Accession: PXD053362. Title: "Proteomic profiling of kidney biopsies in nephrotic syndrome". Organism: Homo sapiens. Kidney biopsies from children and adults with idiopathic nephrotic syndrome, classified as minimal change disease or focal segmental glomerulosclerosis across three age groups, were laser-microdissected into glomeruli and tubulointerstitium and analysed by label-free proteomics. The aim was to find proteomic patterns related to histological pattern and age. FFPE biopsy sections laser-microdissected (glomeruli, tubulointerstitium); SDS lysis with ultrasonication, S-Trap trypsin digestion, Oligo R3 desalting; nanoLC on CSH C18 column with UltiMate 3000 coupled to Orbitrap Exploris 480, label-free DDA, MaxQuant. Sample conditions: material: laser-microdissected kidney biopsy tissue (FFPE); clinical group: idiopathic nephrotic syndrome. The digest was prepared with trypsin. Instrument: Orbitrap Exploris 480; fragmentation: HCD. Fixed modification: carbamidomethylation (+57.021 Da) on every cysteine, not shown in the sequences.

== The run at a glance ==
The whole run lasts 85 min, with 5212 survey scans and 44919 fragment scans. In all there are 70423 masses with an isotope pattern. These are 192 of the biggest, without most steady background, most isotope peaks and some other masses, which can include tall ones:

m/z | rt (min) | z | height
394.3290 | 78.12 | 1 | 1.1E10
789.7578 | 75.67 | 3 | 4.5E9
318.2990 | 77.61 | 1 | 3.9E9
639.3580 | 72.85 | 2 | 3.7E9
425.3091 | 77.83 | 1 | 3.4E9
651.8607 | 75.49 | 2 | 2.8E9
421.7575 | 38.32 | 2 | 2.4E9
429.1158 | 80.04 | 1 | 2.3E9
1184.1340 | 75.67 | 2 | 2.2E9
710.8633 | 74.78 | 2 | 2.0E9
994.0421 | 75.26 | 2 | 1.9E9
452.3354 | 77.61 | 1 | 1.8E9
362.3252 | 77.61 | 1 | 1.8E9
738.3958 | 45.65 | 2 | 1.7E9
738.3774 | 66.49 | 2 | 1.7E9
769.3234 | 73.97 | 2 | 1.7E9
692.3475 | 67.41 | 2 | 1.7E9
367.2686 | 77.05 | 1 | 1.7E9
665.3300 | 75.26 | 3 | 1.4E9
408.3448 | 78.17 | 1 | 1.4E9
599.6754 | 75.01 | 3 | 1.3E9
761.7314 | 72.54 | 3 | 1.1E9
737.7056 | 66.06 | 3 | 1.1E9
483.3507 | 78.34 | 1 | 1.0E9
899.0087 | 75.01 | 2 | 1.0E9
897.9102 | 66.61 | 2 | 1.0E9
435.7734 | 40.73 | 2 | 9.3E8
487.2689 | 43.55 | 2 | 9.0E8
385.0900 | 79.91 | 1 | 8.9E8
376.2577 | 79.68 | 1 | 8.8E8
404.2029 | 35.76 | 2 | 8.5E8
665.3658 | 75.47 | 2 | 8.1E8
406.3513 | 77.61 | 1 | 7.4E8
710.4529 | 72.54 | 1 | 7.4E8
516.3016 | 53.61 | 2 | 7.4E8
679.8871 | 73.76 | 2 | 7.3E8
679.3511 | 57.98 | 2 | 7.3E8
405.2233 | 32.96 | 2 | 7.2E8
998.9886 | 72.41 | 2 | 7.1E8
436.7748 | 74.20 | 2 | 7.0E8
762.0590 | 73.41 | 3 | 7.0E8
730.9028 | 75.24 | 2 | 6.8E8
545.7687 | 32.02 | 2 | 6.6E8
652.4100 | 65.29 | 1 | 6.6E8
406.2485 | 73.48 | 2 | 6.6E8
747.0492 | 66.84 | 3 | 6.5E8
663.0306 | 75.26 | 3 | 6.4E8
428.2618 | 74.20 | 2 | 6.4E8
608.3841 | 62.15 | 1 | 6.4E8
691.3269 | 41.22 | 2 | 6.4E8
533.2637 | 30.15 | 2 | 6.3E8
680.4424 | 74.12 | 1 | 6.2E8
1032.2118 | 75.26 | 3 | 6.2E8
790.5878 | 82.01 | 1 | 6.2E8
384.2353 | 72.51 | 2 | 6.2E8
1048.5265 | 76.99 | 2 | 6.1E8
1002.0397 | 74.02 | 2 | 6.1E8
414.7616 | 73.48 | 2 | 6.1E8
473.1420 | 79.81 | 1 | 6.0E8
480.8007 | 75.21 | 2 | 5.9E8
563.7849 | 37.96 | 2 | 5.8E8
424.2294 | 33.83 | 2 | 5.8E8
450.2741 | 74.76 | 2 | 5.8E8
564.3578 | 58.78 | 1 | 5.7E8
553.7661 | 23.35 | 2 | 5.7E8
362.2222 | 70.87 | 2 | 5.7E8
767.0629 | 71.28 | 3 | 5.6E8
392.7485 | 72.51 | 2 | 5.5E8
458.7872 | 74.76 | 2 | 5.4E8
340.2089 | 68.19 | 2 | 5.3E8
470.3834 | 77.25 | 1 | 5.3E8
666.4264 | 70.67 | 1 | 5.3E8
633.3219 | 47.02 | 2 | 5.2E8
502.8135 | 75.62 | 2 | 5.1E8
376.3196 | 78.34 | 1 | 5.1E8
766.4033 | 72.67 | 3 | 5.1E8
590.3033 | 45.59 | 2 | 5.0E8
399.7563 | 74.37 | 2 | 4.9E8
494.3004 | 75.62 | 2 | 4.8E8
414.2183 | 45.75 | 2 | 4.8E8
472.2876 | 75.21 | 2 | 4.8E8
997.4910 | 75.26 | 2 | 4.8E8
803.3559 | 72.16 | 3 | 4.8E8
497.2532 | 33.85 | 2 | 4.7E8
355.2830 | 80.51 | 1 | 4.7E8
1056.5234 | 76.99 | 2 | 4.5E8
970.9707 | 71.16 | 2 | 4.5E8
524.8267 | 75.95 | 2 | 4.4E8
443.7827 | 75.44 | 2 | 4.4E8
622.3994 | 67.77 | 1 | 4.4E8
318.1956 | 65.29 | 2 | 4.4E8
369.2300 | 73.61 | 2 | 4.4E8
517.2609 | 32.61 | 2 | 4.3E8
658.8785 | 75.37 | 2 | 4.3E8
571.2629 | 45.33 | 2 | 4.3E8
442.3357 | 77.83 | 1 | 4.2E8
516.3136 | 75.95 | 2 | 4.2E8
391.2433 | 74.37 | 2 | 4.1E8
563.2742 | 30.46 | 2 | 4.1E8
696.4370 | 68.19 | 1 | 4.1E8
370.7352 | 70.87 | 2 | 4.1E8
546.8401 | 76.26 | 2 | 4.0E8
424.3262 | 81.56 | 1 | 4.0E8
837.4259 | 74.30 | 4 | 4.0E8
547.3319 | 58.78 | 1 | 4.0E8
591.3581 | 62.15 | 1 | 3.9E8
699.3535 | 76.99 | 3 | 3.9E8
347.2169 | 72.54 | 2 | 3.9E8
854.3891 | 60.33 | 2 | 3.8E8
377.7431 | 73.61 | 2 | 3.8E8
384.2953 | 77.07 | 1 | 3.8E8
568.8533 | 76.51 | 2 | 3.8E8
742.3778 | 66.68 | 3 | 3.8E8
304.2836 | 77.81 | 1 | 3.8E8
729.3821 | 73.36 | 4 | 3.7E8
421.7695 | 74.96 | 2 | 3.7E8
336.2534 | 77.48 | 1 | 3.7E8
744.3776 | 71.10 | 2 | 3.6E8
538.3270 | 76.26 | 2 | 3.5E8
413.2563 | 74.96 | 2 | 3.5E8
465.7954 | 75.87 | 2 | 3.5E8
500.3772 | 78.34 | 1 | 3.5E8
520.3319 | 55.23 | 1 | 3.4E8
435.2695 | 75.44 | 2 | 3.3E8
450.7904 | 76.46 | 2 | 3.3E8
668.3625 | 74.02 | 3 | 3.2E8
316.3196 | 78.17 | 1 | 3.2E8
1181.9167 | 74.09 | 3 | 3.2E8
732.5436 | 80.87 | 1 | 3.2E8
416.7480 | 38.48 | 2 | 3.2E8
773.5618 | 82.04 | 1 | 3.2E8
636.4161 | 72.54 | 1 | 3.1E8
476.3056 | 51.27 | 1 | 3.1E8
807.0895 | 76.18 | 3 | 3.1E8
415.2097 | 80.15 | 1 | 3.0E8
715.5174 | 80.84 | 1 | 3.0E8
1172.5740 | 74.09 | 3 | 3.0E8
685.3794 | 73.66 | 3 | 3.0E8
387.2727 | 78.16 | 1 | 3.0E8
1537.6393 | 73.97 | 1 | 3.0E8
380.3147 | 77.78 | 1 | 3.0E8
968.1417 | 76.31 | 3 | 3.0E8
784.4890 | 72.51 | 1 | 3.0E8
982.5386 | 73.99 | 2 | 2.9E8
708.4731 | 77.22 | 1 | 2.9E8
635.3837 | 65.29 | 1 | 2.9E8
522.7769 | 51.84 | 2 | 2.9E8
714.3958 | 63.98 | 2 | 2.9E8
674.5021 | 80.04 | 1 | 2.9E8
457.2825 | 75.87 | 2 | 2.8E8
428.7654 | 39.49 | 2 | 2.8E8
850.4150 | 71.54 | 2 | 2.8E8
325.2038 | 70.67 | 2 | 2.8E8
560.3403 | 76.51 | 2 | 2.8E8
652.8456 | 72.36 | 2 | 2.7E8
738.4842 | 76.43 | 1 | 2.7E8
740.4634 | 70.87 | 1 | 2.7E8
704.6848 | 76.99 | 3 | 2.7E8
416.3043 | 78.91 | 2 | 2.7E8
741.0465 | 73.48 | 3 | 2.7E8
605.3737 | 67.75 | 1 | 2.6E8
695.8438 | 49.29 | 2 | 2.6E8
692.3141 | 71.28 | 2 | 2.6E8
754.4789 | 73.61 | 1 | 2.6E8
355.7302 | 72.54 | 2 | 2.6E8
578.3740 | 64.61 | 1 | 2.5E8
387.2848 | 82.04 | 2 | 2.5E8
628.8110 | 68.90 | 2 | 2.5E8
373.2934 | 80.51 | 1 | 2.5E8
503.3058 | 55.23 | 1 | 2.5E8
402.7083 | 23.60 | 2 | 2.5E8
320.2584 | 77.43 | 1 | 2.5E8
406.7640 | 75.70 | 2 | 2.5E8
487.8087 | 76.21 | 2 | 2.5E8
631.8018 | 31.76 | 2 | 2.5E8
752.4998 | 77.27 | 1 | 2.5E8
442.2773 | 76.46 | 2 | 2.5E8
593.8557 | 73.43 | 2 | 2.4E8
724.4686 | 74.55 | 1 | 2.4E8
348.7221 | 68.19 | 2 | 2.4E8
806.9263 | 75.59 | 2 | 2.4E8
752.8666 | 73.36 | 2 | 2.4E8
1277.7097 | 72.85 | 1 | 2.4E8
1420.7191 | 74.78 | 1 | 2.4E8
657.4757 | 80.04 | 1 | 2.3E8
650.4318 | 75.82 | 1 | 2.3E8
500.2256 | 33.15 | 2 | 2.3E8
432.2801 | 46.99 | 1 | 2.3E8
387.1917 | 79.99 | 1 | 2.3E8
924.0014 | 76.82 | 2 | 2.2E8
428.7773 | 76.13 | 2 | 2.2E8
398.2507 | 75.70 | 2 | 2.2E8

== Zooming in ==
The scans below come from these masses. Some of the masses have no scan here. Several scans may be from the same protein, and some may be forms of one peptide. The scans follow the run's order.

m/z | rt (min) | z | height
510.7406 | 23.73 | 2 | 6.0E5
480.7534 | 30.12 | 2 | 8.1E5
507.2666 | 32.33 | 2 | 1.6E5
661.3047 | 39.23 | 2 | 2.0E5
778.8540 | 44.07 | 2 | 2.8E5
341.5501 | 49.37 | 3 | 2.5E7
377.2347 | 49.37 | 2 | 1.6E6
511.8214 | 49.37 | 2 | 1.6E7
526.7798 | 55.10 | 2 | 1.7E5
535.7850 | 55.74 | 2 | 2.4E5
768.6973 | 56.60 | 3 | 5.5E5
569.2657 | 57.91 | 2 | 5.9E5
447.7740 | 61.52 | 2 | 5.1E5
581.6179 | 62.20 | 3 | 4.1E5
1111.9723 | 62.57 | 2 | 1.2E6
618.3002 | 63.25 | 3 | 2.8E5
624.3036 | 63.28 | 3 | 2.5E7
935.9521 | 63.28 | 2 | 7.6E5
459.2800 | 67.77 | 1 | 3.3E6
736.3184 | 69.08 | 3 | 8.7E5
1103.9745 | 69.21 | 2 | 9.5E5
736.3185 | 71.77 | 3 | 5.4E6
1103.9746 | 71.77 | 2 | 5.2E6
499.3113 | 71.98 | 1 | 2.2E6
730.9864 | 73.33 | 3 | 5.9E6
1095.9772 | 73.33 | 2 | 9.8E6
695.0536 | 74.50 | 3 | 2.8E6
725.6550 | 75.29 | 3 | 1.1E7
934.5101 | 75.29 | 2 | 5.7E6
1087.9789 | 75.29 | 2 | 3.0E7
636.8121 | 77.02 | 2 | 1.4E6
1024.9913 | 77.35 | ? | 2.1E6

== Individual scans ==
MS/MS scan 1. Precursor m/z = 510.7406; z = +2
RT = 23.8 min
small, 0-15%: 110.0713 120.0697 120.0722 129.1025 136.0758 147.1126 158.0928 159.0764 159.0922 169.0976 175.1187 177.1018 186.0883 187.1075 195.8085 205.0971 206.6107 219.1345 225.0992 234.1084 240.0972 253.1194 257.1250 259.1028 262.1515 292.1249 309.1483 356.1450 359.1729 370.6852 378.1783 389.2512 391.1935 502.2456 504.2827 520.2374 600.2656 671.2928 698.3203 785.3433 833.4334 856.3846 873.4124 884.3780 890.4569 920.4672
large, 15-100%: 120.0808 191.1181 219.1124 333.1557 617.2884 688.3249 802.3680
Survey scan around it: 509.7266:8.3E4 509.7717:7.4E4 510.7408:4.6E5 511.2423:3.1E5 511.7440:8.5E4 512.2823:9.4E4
Proposed sequence: FANAPEESR, 99%
Source protein: Serpin B3 (SERPINB3, P29508) (or a close relative)
Peak labels: imm(F) (120.0808), y1-NH3 (158.0928), AP internal (169.0976), y1 (175.1187), AN internal (186.0883), a2 (191.1181), b2 (219.1124), ANA internal (257.1250), y2 (262.1515), y5²⁺ (309.1483), b3 (333.1557), PEE internal (356.1450), y3 (391.1935), y4 (520.2374), y5-NH3 (600.2656), y5 (617.2884), y6-NH3 (671.2928), y6 (688.3249), y7-NH3 (785.3433), y7 (802.3680), y8-NH3 (856.3846), y8 (873.4124)

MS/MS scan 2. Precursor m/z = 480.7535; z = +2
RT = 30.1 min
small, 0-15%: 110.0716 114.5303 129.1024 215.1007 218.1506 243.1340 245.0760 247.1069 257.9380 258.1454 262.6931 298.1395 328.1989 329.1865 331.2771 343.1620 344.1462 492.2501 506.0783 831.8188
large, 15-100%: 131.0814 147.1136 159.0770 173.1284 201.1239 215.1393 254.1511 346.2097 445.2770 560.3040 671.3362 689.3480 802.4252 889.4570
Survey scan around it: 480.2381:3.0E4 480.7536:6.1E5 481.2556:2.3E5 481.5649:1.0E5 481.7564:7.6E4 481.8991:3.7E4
Proposed sequence: ASLEDVQAK, 99%
Source protein: Serpin B3 (SERPINB3, P29508)
Peak labels: y1-H2O (129.1024), a2 (131.0814), y1 (147.1136), b2 (159.0770), y2-NH3 (201.1239), LE-CO internal (215.1393), y2 (218.1506), LE internal (243.1340), ED internal (245.0760), b3-H2O (254.1511), y3-H2O (328.1989), y3-NH3 (329.1865), DVQ internal (343.1620), EDV internal (344.1462), y3 (346.2097), y4 (445.2770), y5 (560.3040), y6-H2O (671.3362), y6 (689.3480), y7 (802.4252), y8 (889.4570)

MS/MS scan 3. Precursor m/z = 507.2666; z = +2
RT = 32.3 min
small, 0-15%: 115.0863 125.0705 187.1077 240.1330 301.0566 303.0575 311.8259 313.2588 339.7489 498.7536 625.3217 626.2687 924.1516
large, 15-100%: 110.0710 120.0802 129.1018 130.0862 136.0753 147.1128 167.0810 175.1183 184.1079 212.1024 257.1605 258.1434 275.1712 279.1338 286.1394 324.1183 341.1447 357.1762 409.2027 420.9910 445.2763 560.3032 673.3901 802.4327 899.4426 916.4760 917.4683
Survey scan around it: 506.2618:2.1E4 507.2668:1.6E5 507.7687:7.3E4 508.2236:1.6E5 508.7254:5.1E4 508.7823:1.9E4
Proposed sequence: PNEIDGLQK, 99%
Source protein: Serpin B3 (SERPINB3, P29508) (or a close relative)
Peak labels: y1-H2O (129.1018), y1-NH3 (130.0862), y1 (147.1128), a2 (184.1079), b2 (212.1024), y2-H2O (257.1605), y2-NH3 (258.1434), y2 (275.1712), IDG internal (286.1394), b3-NH3 (324.1183), b3 (341.1447), NEI internal (357.1762), y4 (445.2763), p-NH3²⁺ (498.7536), y5 (560.3032), y6 (673.3901), y7 (802.4327), y8-NH3 (899.4426), y8 (916.4760)

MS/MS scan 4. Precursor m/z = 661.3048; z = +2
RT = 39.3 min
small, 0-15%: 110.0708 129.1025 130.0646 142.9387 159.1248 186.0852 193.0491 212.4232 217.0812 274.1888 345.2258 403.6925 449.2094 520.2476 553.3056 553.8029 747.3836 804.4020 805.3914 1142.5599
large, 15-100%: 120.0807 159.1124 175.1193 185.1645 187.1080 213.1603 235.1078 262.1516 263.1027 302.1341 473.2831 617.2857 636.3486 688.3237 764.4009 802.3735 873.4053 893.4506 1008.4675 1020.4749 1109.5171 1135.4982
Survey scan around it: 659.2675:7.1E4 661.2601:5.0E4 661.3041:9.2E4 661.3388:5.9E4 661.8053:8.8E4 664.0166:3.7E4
Compared with scan 1, this peptide measures about 301.13 Da heavier. The peaks in common include that scan's y1, y2, y5, y6 and y8. Shifted by that mass: scan 1's b2 to 520.2476 (b5 here).
Proposed sequence: SVDFANAPEESR, 99%
Source protein: Serpin B3 (SERPINB3, P29508)
Peak labels: imm(F) (120.0807), a2 (159.1124), y1 (175.1193), b2 (187.1080), ES internal (217.0812), DF-CO internal (235.1078), y2 (262.1516), DF internal (263.1027), b3 (302.1341), b4 (449.2094), b5 (520.2476), y5 (617.2857), y6 (688.3237), b8 (802.3735), y8 (873.4053), y9 (1020.4749), y10 (1135.4982)

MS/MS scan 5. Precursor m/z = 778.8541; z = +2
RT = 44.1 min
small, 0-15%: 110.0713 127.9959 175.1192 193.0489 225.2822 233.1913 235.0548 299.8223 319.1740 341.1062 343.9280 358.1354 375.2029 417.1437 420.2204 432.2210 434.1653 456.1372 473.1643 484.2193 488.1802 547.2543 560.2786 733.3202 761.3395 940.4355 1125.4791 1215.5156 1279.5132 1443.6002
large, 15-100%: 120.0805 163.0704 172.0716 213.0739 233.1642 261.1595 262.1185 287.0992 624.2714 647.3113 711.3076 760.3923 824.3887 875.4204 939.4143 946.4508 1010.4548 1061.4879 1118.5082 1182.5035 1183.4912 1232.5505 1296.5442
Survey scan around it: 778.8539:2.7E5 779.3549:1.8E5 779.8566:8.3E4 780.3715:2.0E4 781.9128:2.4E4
Proposed sequence: IFNGDADLSGM[Oxidation]TGSR, 99%
Source protein: Serpin B3 (SERPINB3, P29508)
Peak labels: imm(F) (120.0805), NG internal (172.0716), y1 (175.1192), a2 (233.1642), b2 (261.1595), FN internal (262.1185), NGD internal (287.0992), y3 (319.1740), NGDA internal (358.1354), b3 (375.2029), y4 (420.2204), b4 (432.2210), FNGD internal (434.1653), b5 (547.2543), y6-CH4SO (560.2786), y6 (624.2714), y7-CH4SO (647.3113), y7 (711.3076), b7 (733.3202), y8-CH4SO (760.3923), y8 (824.3887), y9-CH4SO (875.4204), y9 (939.4143), y10-CH4SO (946.4508), y10 (1010.4548), y11-CH4SO (1061.4879), y12-CH4SO (1118.5082), y11 (1125.4791), y12 (1182.5035), y13-CH4SO (1232.5505), y13-NH3 (1279.5132), y13 (1296.5442), y14 (1443.6002)

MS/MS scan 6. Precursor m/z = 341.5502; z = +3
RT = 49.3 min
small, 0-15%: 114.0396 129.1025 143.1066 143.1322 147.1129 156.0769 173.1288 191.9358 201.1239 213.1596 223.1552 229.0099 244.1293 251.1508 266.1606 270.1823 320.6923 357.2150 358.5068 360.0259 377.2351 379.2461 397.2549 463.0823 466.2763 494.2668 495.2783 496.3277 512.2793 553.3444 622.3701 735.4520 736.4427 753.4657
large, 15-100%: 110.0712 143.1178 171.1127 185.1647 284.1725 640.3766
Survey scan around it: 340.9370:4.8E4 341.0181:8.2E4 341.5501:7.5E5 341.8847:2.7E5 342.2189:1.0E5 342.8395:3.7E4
Proposed sequence: GLVLSGVLHK, 99%
Source protein: Serpin B3 (SERPINB3, P29508)
Peak labels: imm(H) (110.0712), y1-H2O (129.1025), a2 (143.1178), y1 (147.1129), b2 (171.1127), LS-CO internal (173.1288), LV-CO internal (185.1647), LS internal (201.1239), LV internal (213.1596), LH-CO internal (223.1552), SGV internal (244.1293), LH internal (251.1508), y2-H2O (266.1606), b3 (270.1823), y2 (284.1725), y6²⁺ (320.6923), VLSG internal (357.2150), y7²⁺ (377.2351), y3-H2O (379.2461), y3 (397.2549), y4 (496.3277), y5 (553.3444), y6-H2O (622.3701), y6 (640.3766), y7-H2O (735.4520), y7-NH3 (736.4427), y7 (753.4657)

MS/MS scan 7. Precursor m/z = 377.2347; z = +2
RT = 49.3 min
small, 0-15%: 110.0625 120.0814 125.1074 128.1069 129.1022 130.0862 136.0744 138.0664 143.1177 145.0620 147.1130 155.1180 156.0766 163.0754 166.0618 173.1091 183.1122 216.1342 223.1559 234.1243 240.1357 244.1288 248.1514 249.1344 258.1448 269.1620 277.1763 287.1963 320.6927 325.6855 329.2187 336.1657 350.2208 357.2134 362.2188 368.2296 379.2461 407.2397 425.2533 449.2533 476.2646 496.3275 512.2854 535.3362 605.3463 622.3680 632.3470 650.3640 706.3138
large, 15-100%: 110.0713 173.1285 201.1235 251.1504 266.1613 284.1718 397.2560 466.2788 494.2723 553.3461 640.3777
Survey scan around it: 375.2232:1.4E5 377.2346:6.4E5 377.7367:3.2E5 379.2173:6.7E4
Relative to scan 6, this peptide measures about 269.17 Da lighter. The two peak together, so the shorter may have broken off the longer in the ion source. Shared peaks include that scan's y1, y2, y3, y4, y5, y6 and y6²⁺.
Proposed sequence: LSGVLHK, 99%
Source protein: Serpin B3 (SERPINB3, P29508)
Peak labels: imm(H) (110.0713), y1-H2O (129.1022), y1-NH3 (130.0862), SG internal (145.0620), y1 (147.1130), a2 (173.1285), b2-H2O (183.1122), b2 (201.1235), LH-CO internal (223.1559), b3-H2O (240.1357), SGV internal (244.1288), LH internal (251.1504), b3 (258.1448), y2-H2O (266.1613), y5²⁺ (277.1763), y2 (284.1718), y6²⁺ (320.6927), a4 (329.2187), VLH internal (350.2208), b4 (357.2134), p-H2O²⁺ (368.2296), y3-H2O (379.2461), y3 (397.2560), GVLH internal (407.2397), y4 (496.3275), y5 (553.3461), y6-H2O (622.3680), y6 (640.3777)

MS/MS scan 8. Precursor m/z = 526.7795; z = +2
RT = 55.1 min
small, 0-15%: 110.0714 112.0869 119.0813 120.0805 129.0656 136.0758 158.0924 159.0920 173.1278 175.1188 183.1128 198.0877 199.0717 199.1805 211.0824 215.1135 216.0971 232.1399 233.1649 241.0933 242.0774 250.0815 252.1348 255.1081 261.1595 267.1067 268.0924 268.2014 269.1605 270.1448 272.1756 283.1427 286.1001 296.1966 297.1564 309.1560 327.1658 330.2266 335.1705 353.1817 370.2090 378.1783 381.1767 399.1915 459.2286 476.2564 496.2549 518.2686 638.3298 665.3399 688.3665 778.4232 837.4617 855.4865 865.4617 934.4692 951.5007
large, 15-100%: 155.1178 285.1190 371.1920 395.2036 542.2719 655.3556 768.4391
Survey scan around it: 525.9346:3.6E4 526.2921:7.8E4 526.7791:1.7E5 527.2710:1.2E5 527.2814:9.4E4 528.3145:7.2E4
Proposed sequence: TNS[Dehydrated]ILFYGR, 90%
Source protein: Serpin B3 (SERPINB3, P29508) (or a close relative)
Peak labels: imm(R-NH3) (112.0869), imm(F) (120.0805), imm(Y) (136.0758), S[Dehydrated]I-CO internal (155.1178), y1-NH3 (158.0924), y1 (175.1188), S[Dehydrated]I internal (183.1128), b2-H2O (198.0877), b2-NH3 (199.0717), y2-NH3 (215.1135), b2 (216.0971), y2 (232.1399), LF-CO internal (233.1649), LF internal (261.1595), b3-H2O (267.1067), b3-NH3 (268.0924), b3 (285.1190), S[Dehydrated]IL internal (296.1966), NS[Dehydrated]I internal (297.1564), y3-NH3 (378.1783), b4-NH3 (381.1767), y3 (395.2036), y8²⁺ (476.2564), p-NH3²⁺ (518.2686), y4 (542.2719), y5-NH3 (638.3298), y5 (655.3556), y6 (768.4391), y7 (837.4617), y8-NH3 (934.4692), y8 (951.5007)

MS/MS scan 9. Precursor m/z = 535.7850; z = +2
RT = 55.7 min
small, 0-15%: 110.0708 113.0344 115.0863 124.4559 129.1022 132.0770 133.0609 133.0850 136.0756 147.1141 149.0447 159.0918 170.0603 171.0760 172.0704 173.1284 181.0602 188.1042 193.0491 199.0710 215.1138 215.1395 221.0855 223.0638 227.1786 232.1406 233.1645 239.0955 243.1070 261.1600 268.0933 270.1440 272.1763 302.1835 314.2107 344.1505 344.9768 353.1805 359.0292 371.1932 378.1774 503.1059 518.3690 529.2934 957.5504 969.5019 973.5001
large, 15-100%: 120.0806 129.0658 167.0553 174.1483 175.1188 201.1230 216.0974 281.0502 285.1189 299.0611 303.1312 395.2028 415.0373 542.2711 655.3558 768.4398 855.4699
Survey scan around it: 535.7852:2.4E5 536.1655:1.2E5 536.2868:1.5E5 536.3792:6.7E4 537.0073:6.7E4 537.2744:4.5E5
Against scan 8, this peptide measures about 18.01 Da heavier. Shared peaks include that scan's b2, y1, y2, y3, y4, y5 and y6. Shifted by that mass: that scan's b3 to 303.1312, y7 to 855.4699.
Proposed sequence: TNSILFYGR, 99%
Source protein: Serpin B3 (SERPINB3, P29508) (or a close relative)
Peak labels: imm(F) (120.0806), imm(Y) (136.0756), SI-CO internal (173.1284), y1 (175.1188), a2 (188.1042), b2-NH3 (199.0710), SI internal (201.1230), y2-NH3 (215.1138), b2 (216.0974), y2 (232.1406), LF-CO internal (233.1645), LF internal (261.1600), b3-H2O (285.1189), b3 (303.1312), y3-NH3 (378.1774), y3 (395.2028), b5 (529.2934), y4 (542.2711), y5 (655.3558), y6 (768.4398), y7 (855.4699)

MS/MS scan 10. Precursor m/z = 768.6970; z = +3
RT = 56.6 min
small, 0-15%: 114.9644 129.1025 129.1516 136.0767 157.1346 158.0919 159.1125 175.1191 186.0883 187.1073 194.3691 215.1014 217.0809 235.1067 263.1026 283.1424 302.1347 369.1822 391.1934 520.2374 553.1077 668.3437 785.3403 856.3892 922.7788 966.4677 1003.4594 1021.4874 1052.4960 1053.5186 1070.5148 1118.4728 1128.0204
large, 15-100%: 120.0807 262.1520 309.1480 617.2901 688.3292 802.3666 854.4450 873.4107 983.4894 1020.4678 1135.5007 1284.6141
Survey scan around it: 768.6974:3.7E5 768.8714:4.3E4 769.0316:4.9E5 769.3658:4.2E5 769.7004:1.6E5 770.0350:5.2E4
Compared with scan 4, this peptide measures about 982.47 Da heavier. Recurring here: scan 4's y1, y2, y5, y6, y8, y9 and y10. Shifted by that mass: that scan's b3 to 1284.6141 (b11 here).
Proposed sequence: KFYQTSVESVDFANAPEESR, 99%
Source protein: Serpin B3 (SERPINB3, P29508)
Peak labels: imm(F) (120.0807), imm(Y) (136.0767), y1-NH3 (158.0919), SV-CO internal (159.1125), y1 (175.1191), AN internal (186.0883), SV internal (187.1073), VD internal (215.1014), ES internal (217.0809), DF-CO internal (235.1067), y2 (262.1520), DF internal (263.1026), NAP internal (283.1424), SVD internal (302.1347), y5²⁺ (309.1480), b6-H2O²⁺ (369.1822), y3 (391.1934), y4 (520.2374), y5 (617.2901), b5 (668.3437), y6 (688.3292), y7-NH3 (785.3403), y7 (802.3666), b7 (854.4450), y8-NH3 (856.3892), y8 (873.4107), b8-NH3 (966.4677), b8 (983.4894), y9-NH3 (1003.4594), y9 (1020.4678), b9-H2O (1052.4960), b9 (1070.5148), y10-NH3 (1118.4728), y10 (1135.5007), b11 (1284.6141)

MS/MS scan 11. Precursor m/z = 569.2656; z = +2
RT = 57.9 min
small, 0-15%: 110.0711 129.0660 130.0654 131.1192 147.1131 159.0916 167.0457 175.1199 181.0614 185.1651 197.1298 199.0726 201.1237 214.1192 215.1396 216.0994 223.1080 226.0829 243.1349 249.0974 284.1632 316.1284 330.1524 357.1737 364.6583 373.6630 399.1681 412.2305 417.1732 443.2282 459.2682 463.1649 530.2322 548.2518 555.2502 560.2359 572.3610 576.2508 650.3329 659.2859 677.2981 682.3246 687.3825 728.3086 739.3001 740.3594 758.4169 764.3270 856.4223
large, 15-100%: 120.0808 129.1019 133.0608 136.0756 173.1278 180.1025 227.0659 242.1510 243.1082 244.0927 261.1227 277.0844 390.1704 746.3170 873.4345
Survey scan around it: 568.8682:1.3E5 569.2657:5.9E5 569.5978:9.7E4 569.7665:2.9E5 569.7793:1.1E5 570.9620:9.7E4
Proposed sequence: LM[Oxidation]EWTSLQN, 99%
Source protein: Serpin B3 (SERPINB3, P29508) (or a close relative)
Peak labels: y1 (133.0608), imm(W) (159.0916), b2-CH4SO (197.1298), y2-H2O (243.1082), y2-NH3 (244.0927), b2 (261.1227), y3-NH3 (357.1737), b3 (390.1704), y4-H2O (443.2282), M[Oxidation]EW internal (463.1649), a4 (548.2518), b4 (576.2508), b5-H2O (659.2859), b5 (677.2981), b6-H2O (746.3170), b6 (764.3270)

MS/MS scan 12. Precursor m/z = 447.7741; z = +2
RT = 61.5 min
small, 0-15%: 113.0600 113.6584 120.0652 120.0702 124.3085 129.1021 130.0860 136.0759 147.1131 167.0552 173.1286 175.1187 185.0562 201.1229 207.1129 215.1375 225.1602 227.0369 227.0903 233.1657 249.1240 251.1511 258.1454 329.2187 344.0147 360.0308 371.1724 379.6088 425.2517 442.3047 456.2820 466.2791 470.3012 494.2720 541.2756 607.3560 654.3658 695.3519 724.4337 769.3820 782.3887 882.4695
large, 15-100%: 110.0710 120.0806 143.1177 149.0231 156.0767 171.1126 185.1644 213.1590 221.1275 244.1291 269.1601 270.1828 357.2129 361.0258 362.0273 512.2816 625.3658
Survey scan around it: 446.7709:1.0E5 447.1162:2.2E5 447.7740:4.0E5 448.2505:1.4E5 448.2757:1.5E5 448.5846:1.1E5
Against scan 6, the neutral mass is about 128.10 Da lighter. Recurring here: that scan's b2 and b3. Moved by the same mass: scan 6's y2 to 156.0767 (y1 here), y3 to 269.1601 (y2 here), y5 to 425.2517 (y4 here), y6 to 512.2816 (y5 here), y7 to 625.3658 (y6 here).
Proposed sequence: GLVLSGVLH, 99%
Source protein: Serpin B3 (SERPINB3, P29508)
Peak labels: imm(H) (110.0710), a2 (143.1177), y1 (156.0767), b2 (171.1126), LS-CO internal (173.1286), LV-CO internal (185.1644), LS internal (201.1229), LV internal (213.1590), SGV internal (244.1291), y2-H2O (251.1511), LSG internal (258.1454), y2 (269.1601), b3 (270.1828), VLSG internal (357.2129), y4 (425.2517), a5 (442.3047), b5 (470.3012), y5-H2O (494.2720), y5 (512.2816), y6-H2O (607.3560), y6 (625.3658), y7 (724.4337)

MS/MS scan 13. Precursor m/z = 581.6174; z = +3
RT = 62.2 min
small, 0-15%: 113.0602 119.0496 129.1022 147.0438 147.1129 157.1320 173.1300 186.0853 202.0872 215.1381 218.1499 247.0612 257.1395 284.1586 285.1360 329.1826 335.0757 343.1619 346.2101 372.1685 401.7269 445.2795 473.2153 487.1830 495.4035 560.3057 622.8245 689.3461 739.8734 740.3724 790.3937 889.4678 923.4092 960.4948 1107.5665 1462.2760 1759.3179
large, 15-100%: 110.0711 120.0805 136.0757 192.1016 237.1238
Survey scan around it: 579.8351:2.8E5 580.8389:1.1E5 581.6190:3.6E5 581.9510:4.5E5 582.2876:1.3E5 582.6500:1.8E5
Compared with scan 2, this peptide measures about 782.34 Da heavier. The peaks in common include that scan's y1, y2, y3, y4, y5, y6 and y8.
Proposed sequence: YTSFHFASLEDVQAK, 99%
Source protein: Serpin B3 (SERPINB3, P29508)
Peak labels: imm(H) (110.0711), imm(F) (120.0805), y1-H2O (129.1022), imm(Y) (136.0757), y1 (147.1129), y2 (218.1499), a2 (237.1238), FH-CO internal (257.1395), FH internal (285.1360), y3-NH3 (329.1826), DVQ internal (343.1619), y3 (346.2101), SFH internal (372.1685), y7²⁺ (401.7269), y4 (445.2795), TSFH internal (473.2153), y5 (560.3057), y11²⁺ (622.8245), y6 (689.3461), y13²⁺ (739.8734), y13²⁺ isotope (740.3724), y14²⁺ (790.3937), y8 (889.4678), b8-H2O (923.4092), y9 (960.4948), y10 (1107.5665)

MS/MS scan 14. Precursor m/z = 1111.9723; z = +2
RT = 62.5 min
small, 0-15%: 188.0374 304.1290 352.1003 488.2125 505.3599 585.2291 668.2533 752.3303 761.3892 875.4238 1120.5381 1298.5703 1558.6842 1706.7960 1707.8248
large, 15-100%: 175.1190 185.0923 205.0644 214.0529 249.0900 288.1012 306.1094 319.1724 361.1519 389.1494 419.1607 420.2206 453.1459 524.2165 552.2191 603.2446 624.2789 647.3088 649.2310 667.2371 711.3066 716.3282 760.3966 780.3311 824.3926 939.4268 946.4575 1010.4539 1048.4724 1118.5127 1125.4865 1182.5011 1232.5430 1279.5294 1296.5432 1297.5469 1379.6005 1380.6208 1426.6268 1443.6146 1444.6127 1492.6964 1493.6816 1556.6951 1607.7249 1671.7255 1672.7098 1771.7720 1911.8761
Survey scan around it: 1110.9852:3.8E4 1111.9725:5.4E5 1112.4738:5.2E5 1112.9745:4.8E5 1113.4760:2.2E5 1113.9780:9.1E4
Against scan 5, this peptide measures about 666.24 Da heavier. The peaks in common include that scan's y7, y8, y9, y10, y11, y12, y13 and y14.
Proposed sequence: TMGM[Dioxidation]VDIFNGDADLSGM[Oxidation]TGSR, 60%; else TM[Dioxidation]GMVDIFNGDADLSGM[Oxidation]TGSR, 25%
Too few site-determining ions to place the modification firmly.
Source protein: Serpin B3 (SERPINB3, P29508)
Peak labels, assuming the first: y1 (175.1190), GM[Oxidation]T-H2O internal (288.1012), GM[Oxidation]T internal (306.1094), y3 (319.1724), MGM[Dioxidation] internal (352.1003), y4 (420.2206), b4 (453.1459), a5 (524.2165), b5 (552.2191), y6 (624.2789), y7-CH4SO (647.3088), b6-H2O (649.2310), b6 (667.2371), y7 (711.3066), a7 (752.3303), y8-CH4SO (760.3966), b7 (780.3311), y8 (824.3926), y9-CH4SO (875.4238), y9 (939.4268), y10-CH4SO (946.4575), y10 (1010.4539), y12-CH4SO (1118.5127), y11 (1125.4865), y12 (1182.5011), y13-CH4SO (1232.5430), y13-NH3 (1279.5294), y13 (1296.5432), y13 isotope (1297.5469), y14 (1443.6146), y14 isotope (1444.6127), y15-CH4SO (1492.6964), y15 (1556.6951), y16-CH4SO (1607.7249), y16 (1671.7255), y17-CH4SO (1706.7960)

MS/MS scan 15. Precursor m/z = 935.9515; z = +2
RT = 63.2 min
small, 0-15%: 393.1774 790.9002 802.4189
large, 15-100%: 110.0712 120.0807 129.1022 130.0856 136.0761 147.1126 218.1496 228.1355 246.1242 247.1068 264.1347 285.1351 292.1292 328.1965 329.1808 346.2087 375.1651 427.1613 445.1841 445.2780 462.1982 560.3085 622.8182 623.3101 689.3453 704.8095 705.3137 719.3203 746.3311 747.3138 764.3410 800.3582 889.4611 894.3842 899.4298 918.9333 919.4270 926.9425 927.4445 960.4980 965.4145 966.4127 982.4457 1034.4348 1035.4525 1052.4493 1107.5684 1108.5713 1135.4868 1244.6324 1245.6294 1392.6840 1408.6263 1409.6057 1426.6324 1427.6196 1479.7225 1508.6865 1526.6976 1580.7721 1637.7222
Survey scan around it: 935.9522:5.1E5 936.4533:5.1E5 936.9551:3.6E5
Against scan 13, the neutral mass is about 128.06 Da heavier. Shared peaks include scan 13's y3, y4, y5, y6, y8, y9, y10 and y11²⁺.
Proposed sequence: QYTSFHFASLEDVQAK, 99%
Source protein: Serpin B3 (SERPINB3, P29508)
Peak labels: imm(H) (110.0712), imm(F) (120.0807), y1-H2O (129.1022), y1-NH3 (130.0856), imm(Y) (136.0761), y1 (147.1126), y2 (218.1496), VQ internal (228.1355), a2 (264.1347), FH internal (285.1351), b2 (292.1292), y3-H2O (328.1965), y3-NH3 (329.1808), y3 (346.2087), b3-H2O (375.1651), b3 (393.1774), y4 (445.2780), b4-H2O (462.1982), y5 (560.3085), y11²⁺ (622.8182), y6 (689.3453), b12-H2O²⁺ (704.8095), b12-NH3²⁺ (705.3137), b6-H2O (746.3311), b6-NH3 (747.3138), b6 (764.3410), y7 (802.4189), y8 (889.4611), b7-NH3 (894.3842), p-H2O²⁺ (926.9425), p-NH3²⁺ (927.4445), y9 (960.4980), b8-NH3 (965.4145), b8-NH3 isotope (966.4127), b8 (982.4457), b9-NH3 (1052.4493), y10 (1107.5684), y10 isotope (1108.5713), y11 (1244.6324), y11 isotope (1245.6294), b12-H2O (1408.6263), b12-NH3 (1409.6057), b12 (1426.6324), b13-NH3 (1508.6865)

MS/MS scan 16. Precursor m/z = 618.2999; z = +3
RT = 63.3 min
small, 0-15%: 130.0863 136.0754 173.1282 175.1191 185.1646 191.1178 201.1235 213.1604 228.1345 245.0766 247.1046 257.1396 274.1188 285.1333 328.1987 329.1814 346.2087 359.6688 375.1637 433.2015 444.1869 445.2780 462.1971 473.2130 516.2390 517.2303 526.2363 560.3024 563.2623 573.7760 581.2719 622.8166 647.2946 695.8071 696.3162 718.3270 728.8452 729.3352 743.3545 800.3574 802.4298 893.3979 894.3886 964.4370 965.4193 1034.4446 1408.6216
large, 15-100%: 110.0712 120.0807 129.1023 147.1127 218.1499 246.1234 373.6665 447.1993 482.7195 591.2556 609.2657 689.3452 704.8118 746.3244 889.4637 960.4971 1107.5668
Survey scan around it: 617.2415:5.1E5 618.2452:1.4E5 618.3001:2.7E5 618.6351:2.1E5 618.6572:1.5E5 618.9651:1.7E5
Compared with scan 15, the neutral mass is about 18.01 Da lighter. Recurring here: that scan's y4, y5, y6, y7, y8, y9, y10 and y11²⁺. Shifted by that mass: scan 15's b3 to 375.1637, b6 to 746.3244, b8 to 964.4370, b12 to 1408.6216.
Proposed sequence: QYT[Dehydrated]SFHFASLEDVQAK, 50%; else QYTS[Dehydrated]FHFASLEDVQAK, 35%
Too few site-determining ions to place the modification firmly.
Source protein: Serpin B3 (SERPINB3, P29508)
Peak labels, assuming the first: imm(H) (110.0712), imm(F) (120.0807), y1-H2O (129.1023), y1-NH3 (130.0863), imm(Y) (136.0754), y1 (147.1127), y2-NH3 (201.1235), y2 (218.1499), VQ internal (228.1345), ED internal (245.0766), FH-CO internal (257.1396), b2-H2O (274.1188), FH internal (285.1333), y3-H2O (328.1987), y3-NH3 (329.1814), y3 (346.2087), b6²⁺ (373.6665), b3 (375.1637), b4-H2O (444.1869), y4 (445.2780), b7²⁺ (447.1993), b4 (462.1971), b8²⁺ (482.7195), b9-H2O²⁺ (517.2303), b9²⁺ (526.2363), y5 (560.3024), b10-H2O²⁺ (573.7760), a5 (581.2719), b5-H2O (591.2556), b5 (609.2657), y11²⁺ (622.8166), b11²⁺ (647.2946), y6 (689.3452), b12-H2O²⁺ (695.8071), b12²⁺ (704.8118), a6 (718.3270), b6 (746.3244), y7 (802.4298), y8 (889.4637), b7 (893.3979), y9 (960.4971), b8 (964.4370), b9-NH3 (1034.4446), y10 (1107.5668), b12 (1408.6216)

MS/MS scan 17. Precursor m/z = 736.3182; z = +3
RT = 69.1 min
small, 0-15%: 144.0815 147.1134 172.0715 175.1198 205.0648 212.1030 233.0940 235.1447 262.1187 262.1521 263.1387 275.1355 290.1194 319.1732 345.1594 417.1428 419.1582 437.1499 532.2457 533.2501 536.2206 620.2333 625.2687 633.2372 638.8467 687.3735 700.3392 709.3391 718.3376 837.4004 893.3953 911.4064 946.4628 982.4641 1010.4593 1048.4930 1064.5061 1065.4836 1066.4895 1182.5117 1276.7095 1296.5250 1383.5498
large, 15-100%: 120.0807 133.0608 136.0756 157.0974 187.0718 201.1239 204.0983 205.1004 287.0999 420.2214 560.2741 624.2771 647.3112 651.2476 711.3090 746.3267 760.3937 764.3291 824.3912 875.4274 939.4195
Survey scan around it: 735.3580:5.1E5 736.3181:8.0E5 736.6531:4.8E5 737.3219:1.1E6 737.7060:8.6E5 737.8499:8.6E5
Relative to scan 5, the neutral mass is about 650.24 Da heavier. Recurring here: scan 5's y4, y6, y7, y8, y9, y10, y12 and y13. Shifted by that mass: scan 5's b2 to 911.4064 (b8 here), b7 to 1383.5498 (b13 here).
Proposed sequence: TMGM[Oxidation]VDIFNGDADLSGM[Oxidation]TGSR, 95%
Source protein: Serpin B3 (SERPINB3, P29508)
Peak labels: imm(F) (120.0807), NG internal (172.0715), y1 (175.1198), DA internal (187.0718), LS internal (201.1239), GM[Oxidation] internal (205.0648), a2 (205.1004), b2 (233.0940), a3 (262.1187), y2 (262.1521), NGD internal (287.0999), b3 (290.1194), y3 (319.1732), GM[Oxidation]VD internal (419.1582), y4 (420.2214), b4 (437.1499), b5 (536.2206), y6 (624.2771), b6-H2O (633.2372), y7-CH4SO (647.3112), b6 (651.2476), y7 (711.3090), b7-H2O (746.3267), y8-CH4SO (760.3937), b7 (764.3291), y8 (824.3912), y9-CH4SO (875.4274), b8-H2O (893.3953), b8 (911.4064), y9 (939.4195), y10-CH4SO (946.4628), y10 (1010.4593), y12 (1182.5117), y13 (1296.5250), b13 (1383.5498)

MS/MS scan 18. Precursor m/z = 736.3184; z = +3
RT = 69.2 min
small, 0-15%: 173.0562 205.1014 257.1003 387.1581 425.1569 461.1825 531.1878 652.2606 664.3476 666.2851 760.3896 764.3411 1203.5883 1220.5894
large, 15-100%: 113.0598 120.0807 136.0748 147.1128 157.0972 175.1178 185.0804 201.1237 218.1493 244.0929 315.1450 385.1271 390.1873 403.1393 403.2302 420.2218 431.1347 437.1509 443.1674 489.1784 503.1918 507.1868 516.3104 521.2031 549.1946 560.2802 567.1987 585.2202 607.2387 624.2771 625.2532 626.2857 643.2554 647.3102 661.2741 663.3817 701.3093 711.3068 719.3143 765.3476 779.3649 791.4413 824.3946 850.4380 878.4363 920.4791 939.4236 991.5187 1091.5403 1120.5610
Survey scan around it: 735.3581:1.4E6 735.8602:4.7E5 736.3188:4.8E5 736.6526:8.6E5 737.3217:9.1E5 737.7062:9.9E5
Proposed sequence: TMGM[Oxidation]VDIFNGDADLSGM[Oxidation]TGSR, 45%; else TM[Oxidation]GMVDIFNGDADLSGM[Oxidation]TGSR, 40%
Too few site-determining ions to place the modification firmly.
Source protein: Serpin B3 (SERPINB3, P29508)
Peak labels, assuming the first: imm(F) (120.0807), y1 (175.1178), a2 (205.1014), y4 (420.2218), b4 (437.1509), y6-CH4SO (560.2802), y6-NH3 (607.2387), y6 (624.2771), y7-CH4SO (647.3102), y7 (711.3068), b7 (764.3411), y8 (824.3946), y9 (939.4236)

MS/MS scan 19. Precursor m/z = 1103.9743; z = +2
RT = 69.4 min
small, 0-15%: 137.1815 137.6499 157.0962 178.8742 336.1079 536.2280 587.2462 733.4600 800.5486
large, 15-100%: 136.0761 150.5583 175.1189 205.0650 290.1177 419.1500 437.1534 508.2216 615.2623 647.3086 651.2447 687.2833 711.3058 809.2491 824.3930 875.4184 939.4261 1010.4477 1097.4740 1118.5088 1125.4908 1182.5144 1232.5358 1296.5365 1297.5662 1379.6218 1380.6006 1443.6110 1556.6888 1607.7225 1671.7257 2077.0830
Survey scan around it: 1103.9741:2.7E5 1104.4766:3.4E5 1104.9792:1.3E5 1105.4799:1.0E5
Same neutral mass as scan 17, at another charge and at about the same time. Shared peaks include that scan's b6, y1, y7, y8, y9, y10, y12 and y13.
Proposed sequence: TMGM[Oxidation]VDIFNGDADLSGM[Oxidation]TGSR, 95%
Source protein: Serpin B3 (SERPINB3, P29508)
Peak labels: y1 (175.1189), GM[Oxidation] internal (205.0650), b3 (290.1177), b4-H2O (419.1500), b4 (437.1534), b5 (536.2280), b6-CH4SO (587.2462), y7-CH4SO (647.3086), b6 (651.2447), y7 (711.3058), y8 (824.3930), y9-CH4SO (875.4184), y9 (939.4261), y10 (1010.4477), y12-CH4SO (1118.5088), y11 (1125.4908), y12 (1182.5144), y13 (1296.5365), y14-CH4SO (1379.6218), y14 (1443.6110), y15 (1556.6888), y16-CH4SO (1607.7225), y16 (1671.7257)

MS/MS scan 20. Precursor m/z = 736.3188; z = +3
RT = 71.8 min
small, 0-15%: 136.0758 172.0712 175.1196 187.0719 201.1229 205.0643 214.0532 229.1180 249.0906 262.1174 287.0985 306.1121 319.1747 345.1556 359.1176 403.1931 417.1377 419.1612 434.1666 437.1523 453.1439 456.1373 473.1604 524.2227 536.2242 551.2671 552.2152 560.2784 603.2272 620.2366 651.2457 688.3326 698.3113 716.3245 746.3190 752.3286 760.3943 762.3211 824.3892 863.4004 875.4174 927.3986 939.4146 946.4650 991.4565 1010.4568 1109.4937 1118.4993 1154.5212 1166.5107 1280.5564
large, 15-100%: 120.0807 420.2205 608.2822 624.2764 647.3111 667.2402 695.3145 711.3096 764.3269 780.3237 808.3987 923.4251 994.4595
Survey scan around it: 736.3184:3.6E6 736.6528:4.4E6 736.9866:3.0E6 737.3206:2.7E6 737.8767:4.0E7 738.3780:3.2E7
The same precursor as scan 17, but 3 min later. A modification may sit on another residue here, which would move the fragments between the two sites. Shared peaks include scan 17's y1, y3 and y4.
Proposed sequence: TM[Oxidation]GM[Oxidation]VDIFNGDADLSGMTGSR, 99%
Source protein: Serpin B3 (SERPINB3, P29508)
Peak labels: imm(F) (120.0807), NG internal (172.0712), y1 (175.1196), DA internal (187.0719), LS internal (201.1229), M[Oxidation]G internal (205.0643), DI internal (229.1180), b2 (249.0906), FN internal (262.1174), NGD internal (287.0985), b3 (306.1121), y3 (319.1747), GDAD internal (359.1176), y4-NH3 (403.1931), GM[Oxidation]VD internal (419.1612), y4 (420.2205), FNGD internal (434.1666), b4 (453.1439), a5 (524.2227), y5 (551.2671), b5 (552.2152), y6 (608.2822), b6 (667.2402), y7 (695.3145), b7-CH4SO (716.3245), a7 (752.3286), b7-H2O (762.3211), b7 (780.3237), y8 (808.3987), b8-CH4SO (863.4004), y9 (923.4251), b8 (927.3986), y10 (994.4595), y11 (1109.4937), y12 (1166.5107), y13 (1280.5564)

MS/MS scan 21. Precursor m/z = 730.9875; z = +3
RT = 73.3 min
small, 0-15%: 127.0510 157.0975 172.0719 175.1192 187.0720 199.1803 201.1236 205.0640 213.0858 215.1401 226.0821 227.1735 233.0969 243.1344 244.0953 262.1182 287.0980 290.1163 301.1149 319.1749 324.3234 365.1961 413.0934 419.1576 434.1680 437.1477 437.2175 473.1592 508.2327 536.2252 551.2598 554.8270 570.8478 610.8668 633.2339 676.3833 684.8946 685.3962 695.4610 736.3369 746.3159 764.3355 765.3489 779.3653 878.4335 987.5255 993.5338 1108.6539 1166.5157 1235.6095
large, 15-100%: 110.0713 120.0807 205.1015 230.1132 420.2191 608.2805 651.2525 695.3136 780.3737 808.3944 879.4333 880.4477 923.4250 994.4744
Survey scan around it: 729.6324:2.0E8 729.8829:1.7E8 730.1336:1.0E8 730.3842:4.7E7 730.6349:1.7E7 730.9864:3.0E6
Compared with scan 17, this peptide measures about 15.99 Da lighter. Shared peaks include scan 17's b3, b4, b5, b6, b7, y1, y3 and y4. Moved by the same mass: scan 17's y6 to 608.2805, y7 to 695.3136, y8 to 808.3944, y9 to 923.4250, y10 to 994.4744.
Proposed sequence: TMGM[Oxidation]VDIFNGDADLSGMTGSR, 95%
Source protein: Serpin B3 (SERPINB3, P29508)
Peak labels: imm(F) (120.0807), NG internal (172.0719), y1 (175.1192), DA internal (187.0720), LS internal (201.1236), GM[Oxidation] internal (205.0640), a2 (205.1015), b2 (233.0969), GDA internal (244.0953), a3 (262.1182), NGD internal (287.0980), b3 (290.1163), y3 (319.1749), GM[Oxidation]VD internal (419.1576), y4 (420.2191), FNGD internal (434.1680), b4 (437.1477), b5 (536.2252), y5 (551.2598), y6 (608.2805), b6-H2O (633.2339), b6 (651.2525), y7 (695.3136), a7 (736.3369), b7-H2O (746.3159), b7 (764.3355), y8 (808.3944), y9 (923.4250), y10 (994.4744), y12 (1166.5157)

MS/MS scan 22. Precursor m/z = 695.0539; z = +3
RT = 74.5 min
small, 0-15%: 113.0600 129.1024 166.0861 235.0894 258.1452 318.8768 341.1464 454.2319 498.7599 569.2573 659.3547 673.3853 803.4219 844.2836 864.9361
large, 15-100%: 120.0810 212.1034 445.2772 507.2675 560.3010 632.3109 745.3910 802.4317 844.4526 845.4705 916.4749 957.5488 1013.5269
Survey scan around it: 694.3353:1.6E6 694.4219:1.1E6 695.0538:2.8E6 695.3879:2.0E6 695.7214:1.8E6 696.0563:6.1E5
Against scan 3, this peptide measures about 1069.62 Da heavier. Recurring here: that scan's y4, y5, y6, y7 and y8.
Proposed sequence: GKDLSMIVLLPNEIDGLQK, 99%
Source protein: Serpin B3 (SERPINB3, P29508) (or a close relative)
Peak labels: y1-H2O (129.1024), PN internal (212.1034), y2-NH3 (258.1452), PNE internal (341.1464), y4 (445.2772), LPNE internal (454.2319), y9²⁺ (507.2675), y5 (560.3010), PNEID internal (569.2573), b6 (632.3109), y6 (673.3853), b7 (745.3910), y7 (802.4317), b8 (844.4526), y8 (916.4749), b9 (957.5488), y9 (1013.5269)

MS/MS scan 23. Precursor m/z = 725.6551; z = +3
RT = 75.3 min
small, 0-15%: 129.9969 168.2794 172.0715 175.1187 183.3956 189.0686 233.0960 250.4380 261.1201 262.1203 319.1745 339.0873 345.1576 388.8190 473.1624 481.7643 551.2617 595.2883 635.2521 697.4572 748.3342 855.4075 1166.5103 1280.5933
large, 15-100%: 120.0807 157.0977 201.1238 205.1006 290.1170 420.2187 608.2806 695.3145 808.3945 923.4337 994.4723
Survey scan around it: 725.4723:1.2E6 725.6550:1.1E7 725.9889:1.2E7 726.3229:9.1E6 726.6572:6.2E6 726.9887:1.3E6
Relative to scan 21, the neutral mass is about 16.00 Da lighter. Recurring here: that scan's y4, y5, y6, y7, y8, y9, y10 and y12. Moved by the same mass: scan 21's b6 to 635.2521, b7 to 748.3342.
Proposed sequence: TMGMVDIFNGDADLSGMTGSR, 99%
Source protein: Serpin B3 (SERPINB3, P29508)
Peak labels: imm(F) (120.0807), NG internal (172.0715), y1 (175.1187), MG internal (189.0686), LS internal (201.1238), a2 (205.1006), b2 (233.0960), a3 (262.1203), b3 (290.1170), y3 (319.1745), y4 (420.2187), y5 (551.2617), y6 (608.2806), b6 (635.2521), y7 (695.3145), b7 (748.3342), y8 (808.3945), y9 (923.4337), y10 (994.4723), y12 (1166.5103)

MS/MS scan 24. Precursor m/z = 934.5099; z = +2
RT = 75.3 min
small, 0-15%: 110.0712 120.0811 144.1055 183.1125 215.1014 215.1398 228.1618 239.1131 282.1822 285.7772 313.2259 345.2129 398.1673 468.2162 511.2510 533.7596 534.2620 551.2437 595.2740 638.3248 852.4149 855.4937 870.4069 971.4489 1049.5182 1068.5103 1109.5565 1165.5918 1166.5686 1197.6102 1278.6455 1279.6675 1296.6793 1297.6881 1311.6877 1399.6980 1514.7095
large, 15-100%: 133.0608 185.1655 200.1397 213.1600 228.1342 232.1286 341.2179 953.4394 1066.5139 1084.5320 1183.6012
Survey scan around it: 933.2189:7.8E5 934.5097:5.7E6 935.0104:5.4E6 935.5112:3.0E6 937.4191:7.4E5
Proposed sequence: NLIPEGNIGSNTTLVLVN, 90%
Source protein: Serpin B3 (SERPINB3, P29508)
Peak labels: y1 (133.0608), LV-CO internal (185.1655), a2 (200.1397), LV internal (213.1600), y2-NH3 (215.1014), TL internal (215.1398), b2 (228.1342), y2 (232.1286), a3 (313.2259), b3 (341.2179), y3 (345.2129), PEGN internal (398.1673), PEGNI internal (511.2510), y8-H2O (855.4937), b11 (1109.5565)

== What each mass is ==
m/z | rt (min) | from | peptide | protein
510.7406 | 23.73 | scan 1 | FANAPEESR | SERPINB3 (or a close relative)
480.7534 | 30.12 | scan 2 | ASLEDVQAK | SERPINB3
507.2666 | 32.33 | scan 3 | PNEIDGLQK | SERPINB3 (or a close relative)
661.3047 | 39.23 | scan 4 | SVDFANAPEESR | SERPINB3
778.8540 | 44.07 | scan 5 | IFNGDADLSGM[Oxidation]TGSR | SERPINB3
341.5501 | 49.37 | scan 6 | GLVLSGVLHK | SERPINB3
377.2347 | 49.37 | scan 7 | LSGVLHK | SERPINB3
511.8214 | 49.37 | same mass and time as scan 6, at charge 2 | GLVLSGVLHK | SERPINB3
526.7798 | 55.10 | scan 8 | TNS[Dehydrated]ILFYGR | SERPINB3 (or a close relative)
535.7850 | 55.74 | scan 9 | TNSILFYGR | SERPINB3 (or a close relative)
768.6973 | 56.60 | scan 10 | KFYQTSVESVDFANAPEESR | SERPINB3
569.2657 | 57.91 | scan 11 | LM[Oxidation]EWTSLQN | SERPINB3 (or a close relative)
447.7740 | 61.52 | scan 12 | GLVLSGVLH | SERPINB3
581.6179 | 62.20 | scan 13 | YTSFHFASLEDVQAK | SERPINB3
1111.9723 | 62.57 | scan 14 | TMGM[Dioxidation]VDIFNGDADLSGM[Oxidation]TGSR (site uncertain) | SERPINB3
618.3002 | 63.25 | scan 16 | QYT[Dehydrated]SFHFASLEDVQAK (site uncertain) | SERPINB3
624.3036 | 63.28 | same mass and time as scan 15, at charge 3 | QYTSFHFASLEDVQAK | SERPINB3
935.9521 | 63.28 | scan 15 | QYTSFHFASLEDVQAK | SERPINB3
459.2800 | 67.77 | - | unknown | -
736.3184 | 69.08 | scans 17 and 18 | TMGM[Oxidation]VDIFNGDADLSGM[Oxidation]TGSR | SERPINB3
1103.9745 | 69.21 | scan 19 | TMGM[Oxidation]VDIFNGDADLSGM[Oxidation]TGSR | SERPINB3
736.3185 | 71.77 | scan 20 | TM[Oxidation]GM[Oxidation]VDIFNGDADLSGMTGSR | SERPINB3
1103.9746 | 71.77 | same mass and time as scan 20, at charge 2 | TM[Oxidation]GM[Oxidation]VDIFNGDADLSGMTGSR | SERPINB3
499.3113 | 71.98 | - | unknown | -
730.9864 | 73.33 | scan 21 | TMGM[Oxidation]VDIFNGDADLSGMTGSR | SERPINB3
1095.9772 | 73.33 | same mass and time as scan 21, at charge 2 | TMGM[Oxidation]VDIFNGDADLSGMTGSR | SERPINB3
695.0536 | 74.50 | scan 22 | GKDLSMIVLLPNEIDGLQK | SERPINB3 (or a close relative)
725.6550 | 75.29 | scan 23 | TMGMVDIFNGDADLSGMTGSR | SERPINB3
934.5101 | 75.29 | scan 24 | NLIPEGNIGSNTTLVLVN | SERPINB3
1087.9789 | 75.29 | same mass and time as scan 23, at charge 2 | TMGMVDIFNGDADLSGMTGSR | SERPINB3
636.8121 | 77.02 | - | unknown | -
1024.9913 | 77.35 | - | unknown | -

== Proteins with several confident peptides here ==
- Scans 1, 2, 3, 4, 5, 6, 7, 8, 9, 10, 11, 12, 13, 14, 15, 16, 17, 18, 19, 20, 21, 22, 23 and 24: 16 peptides of Serpin B3 (SERPINB3, P29508). These scans cover residues 125-144, 161-178, 215-230, 238-256, 266-274, 301-331 and 378-386 of its 390 residues. 5 of the peptides could also come from a close relative.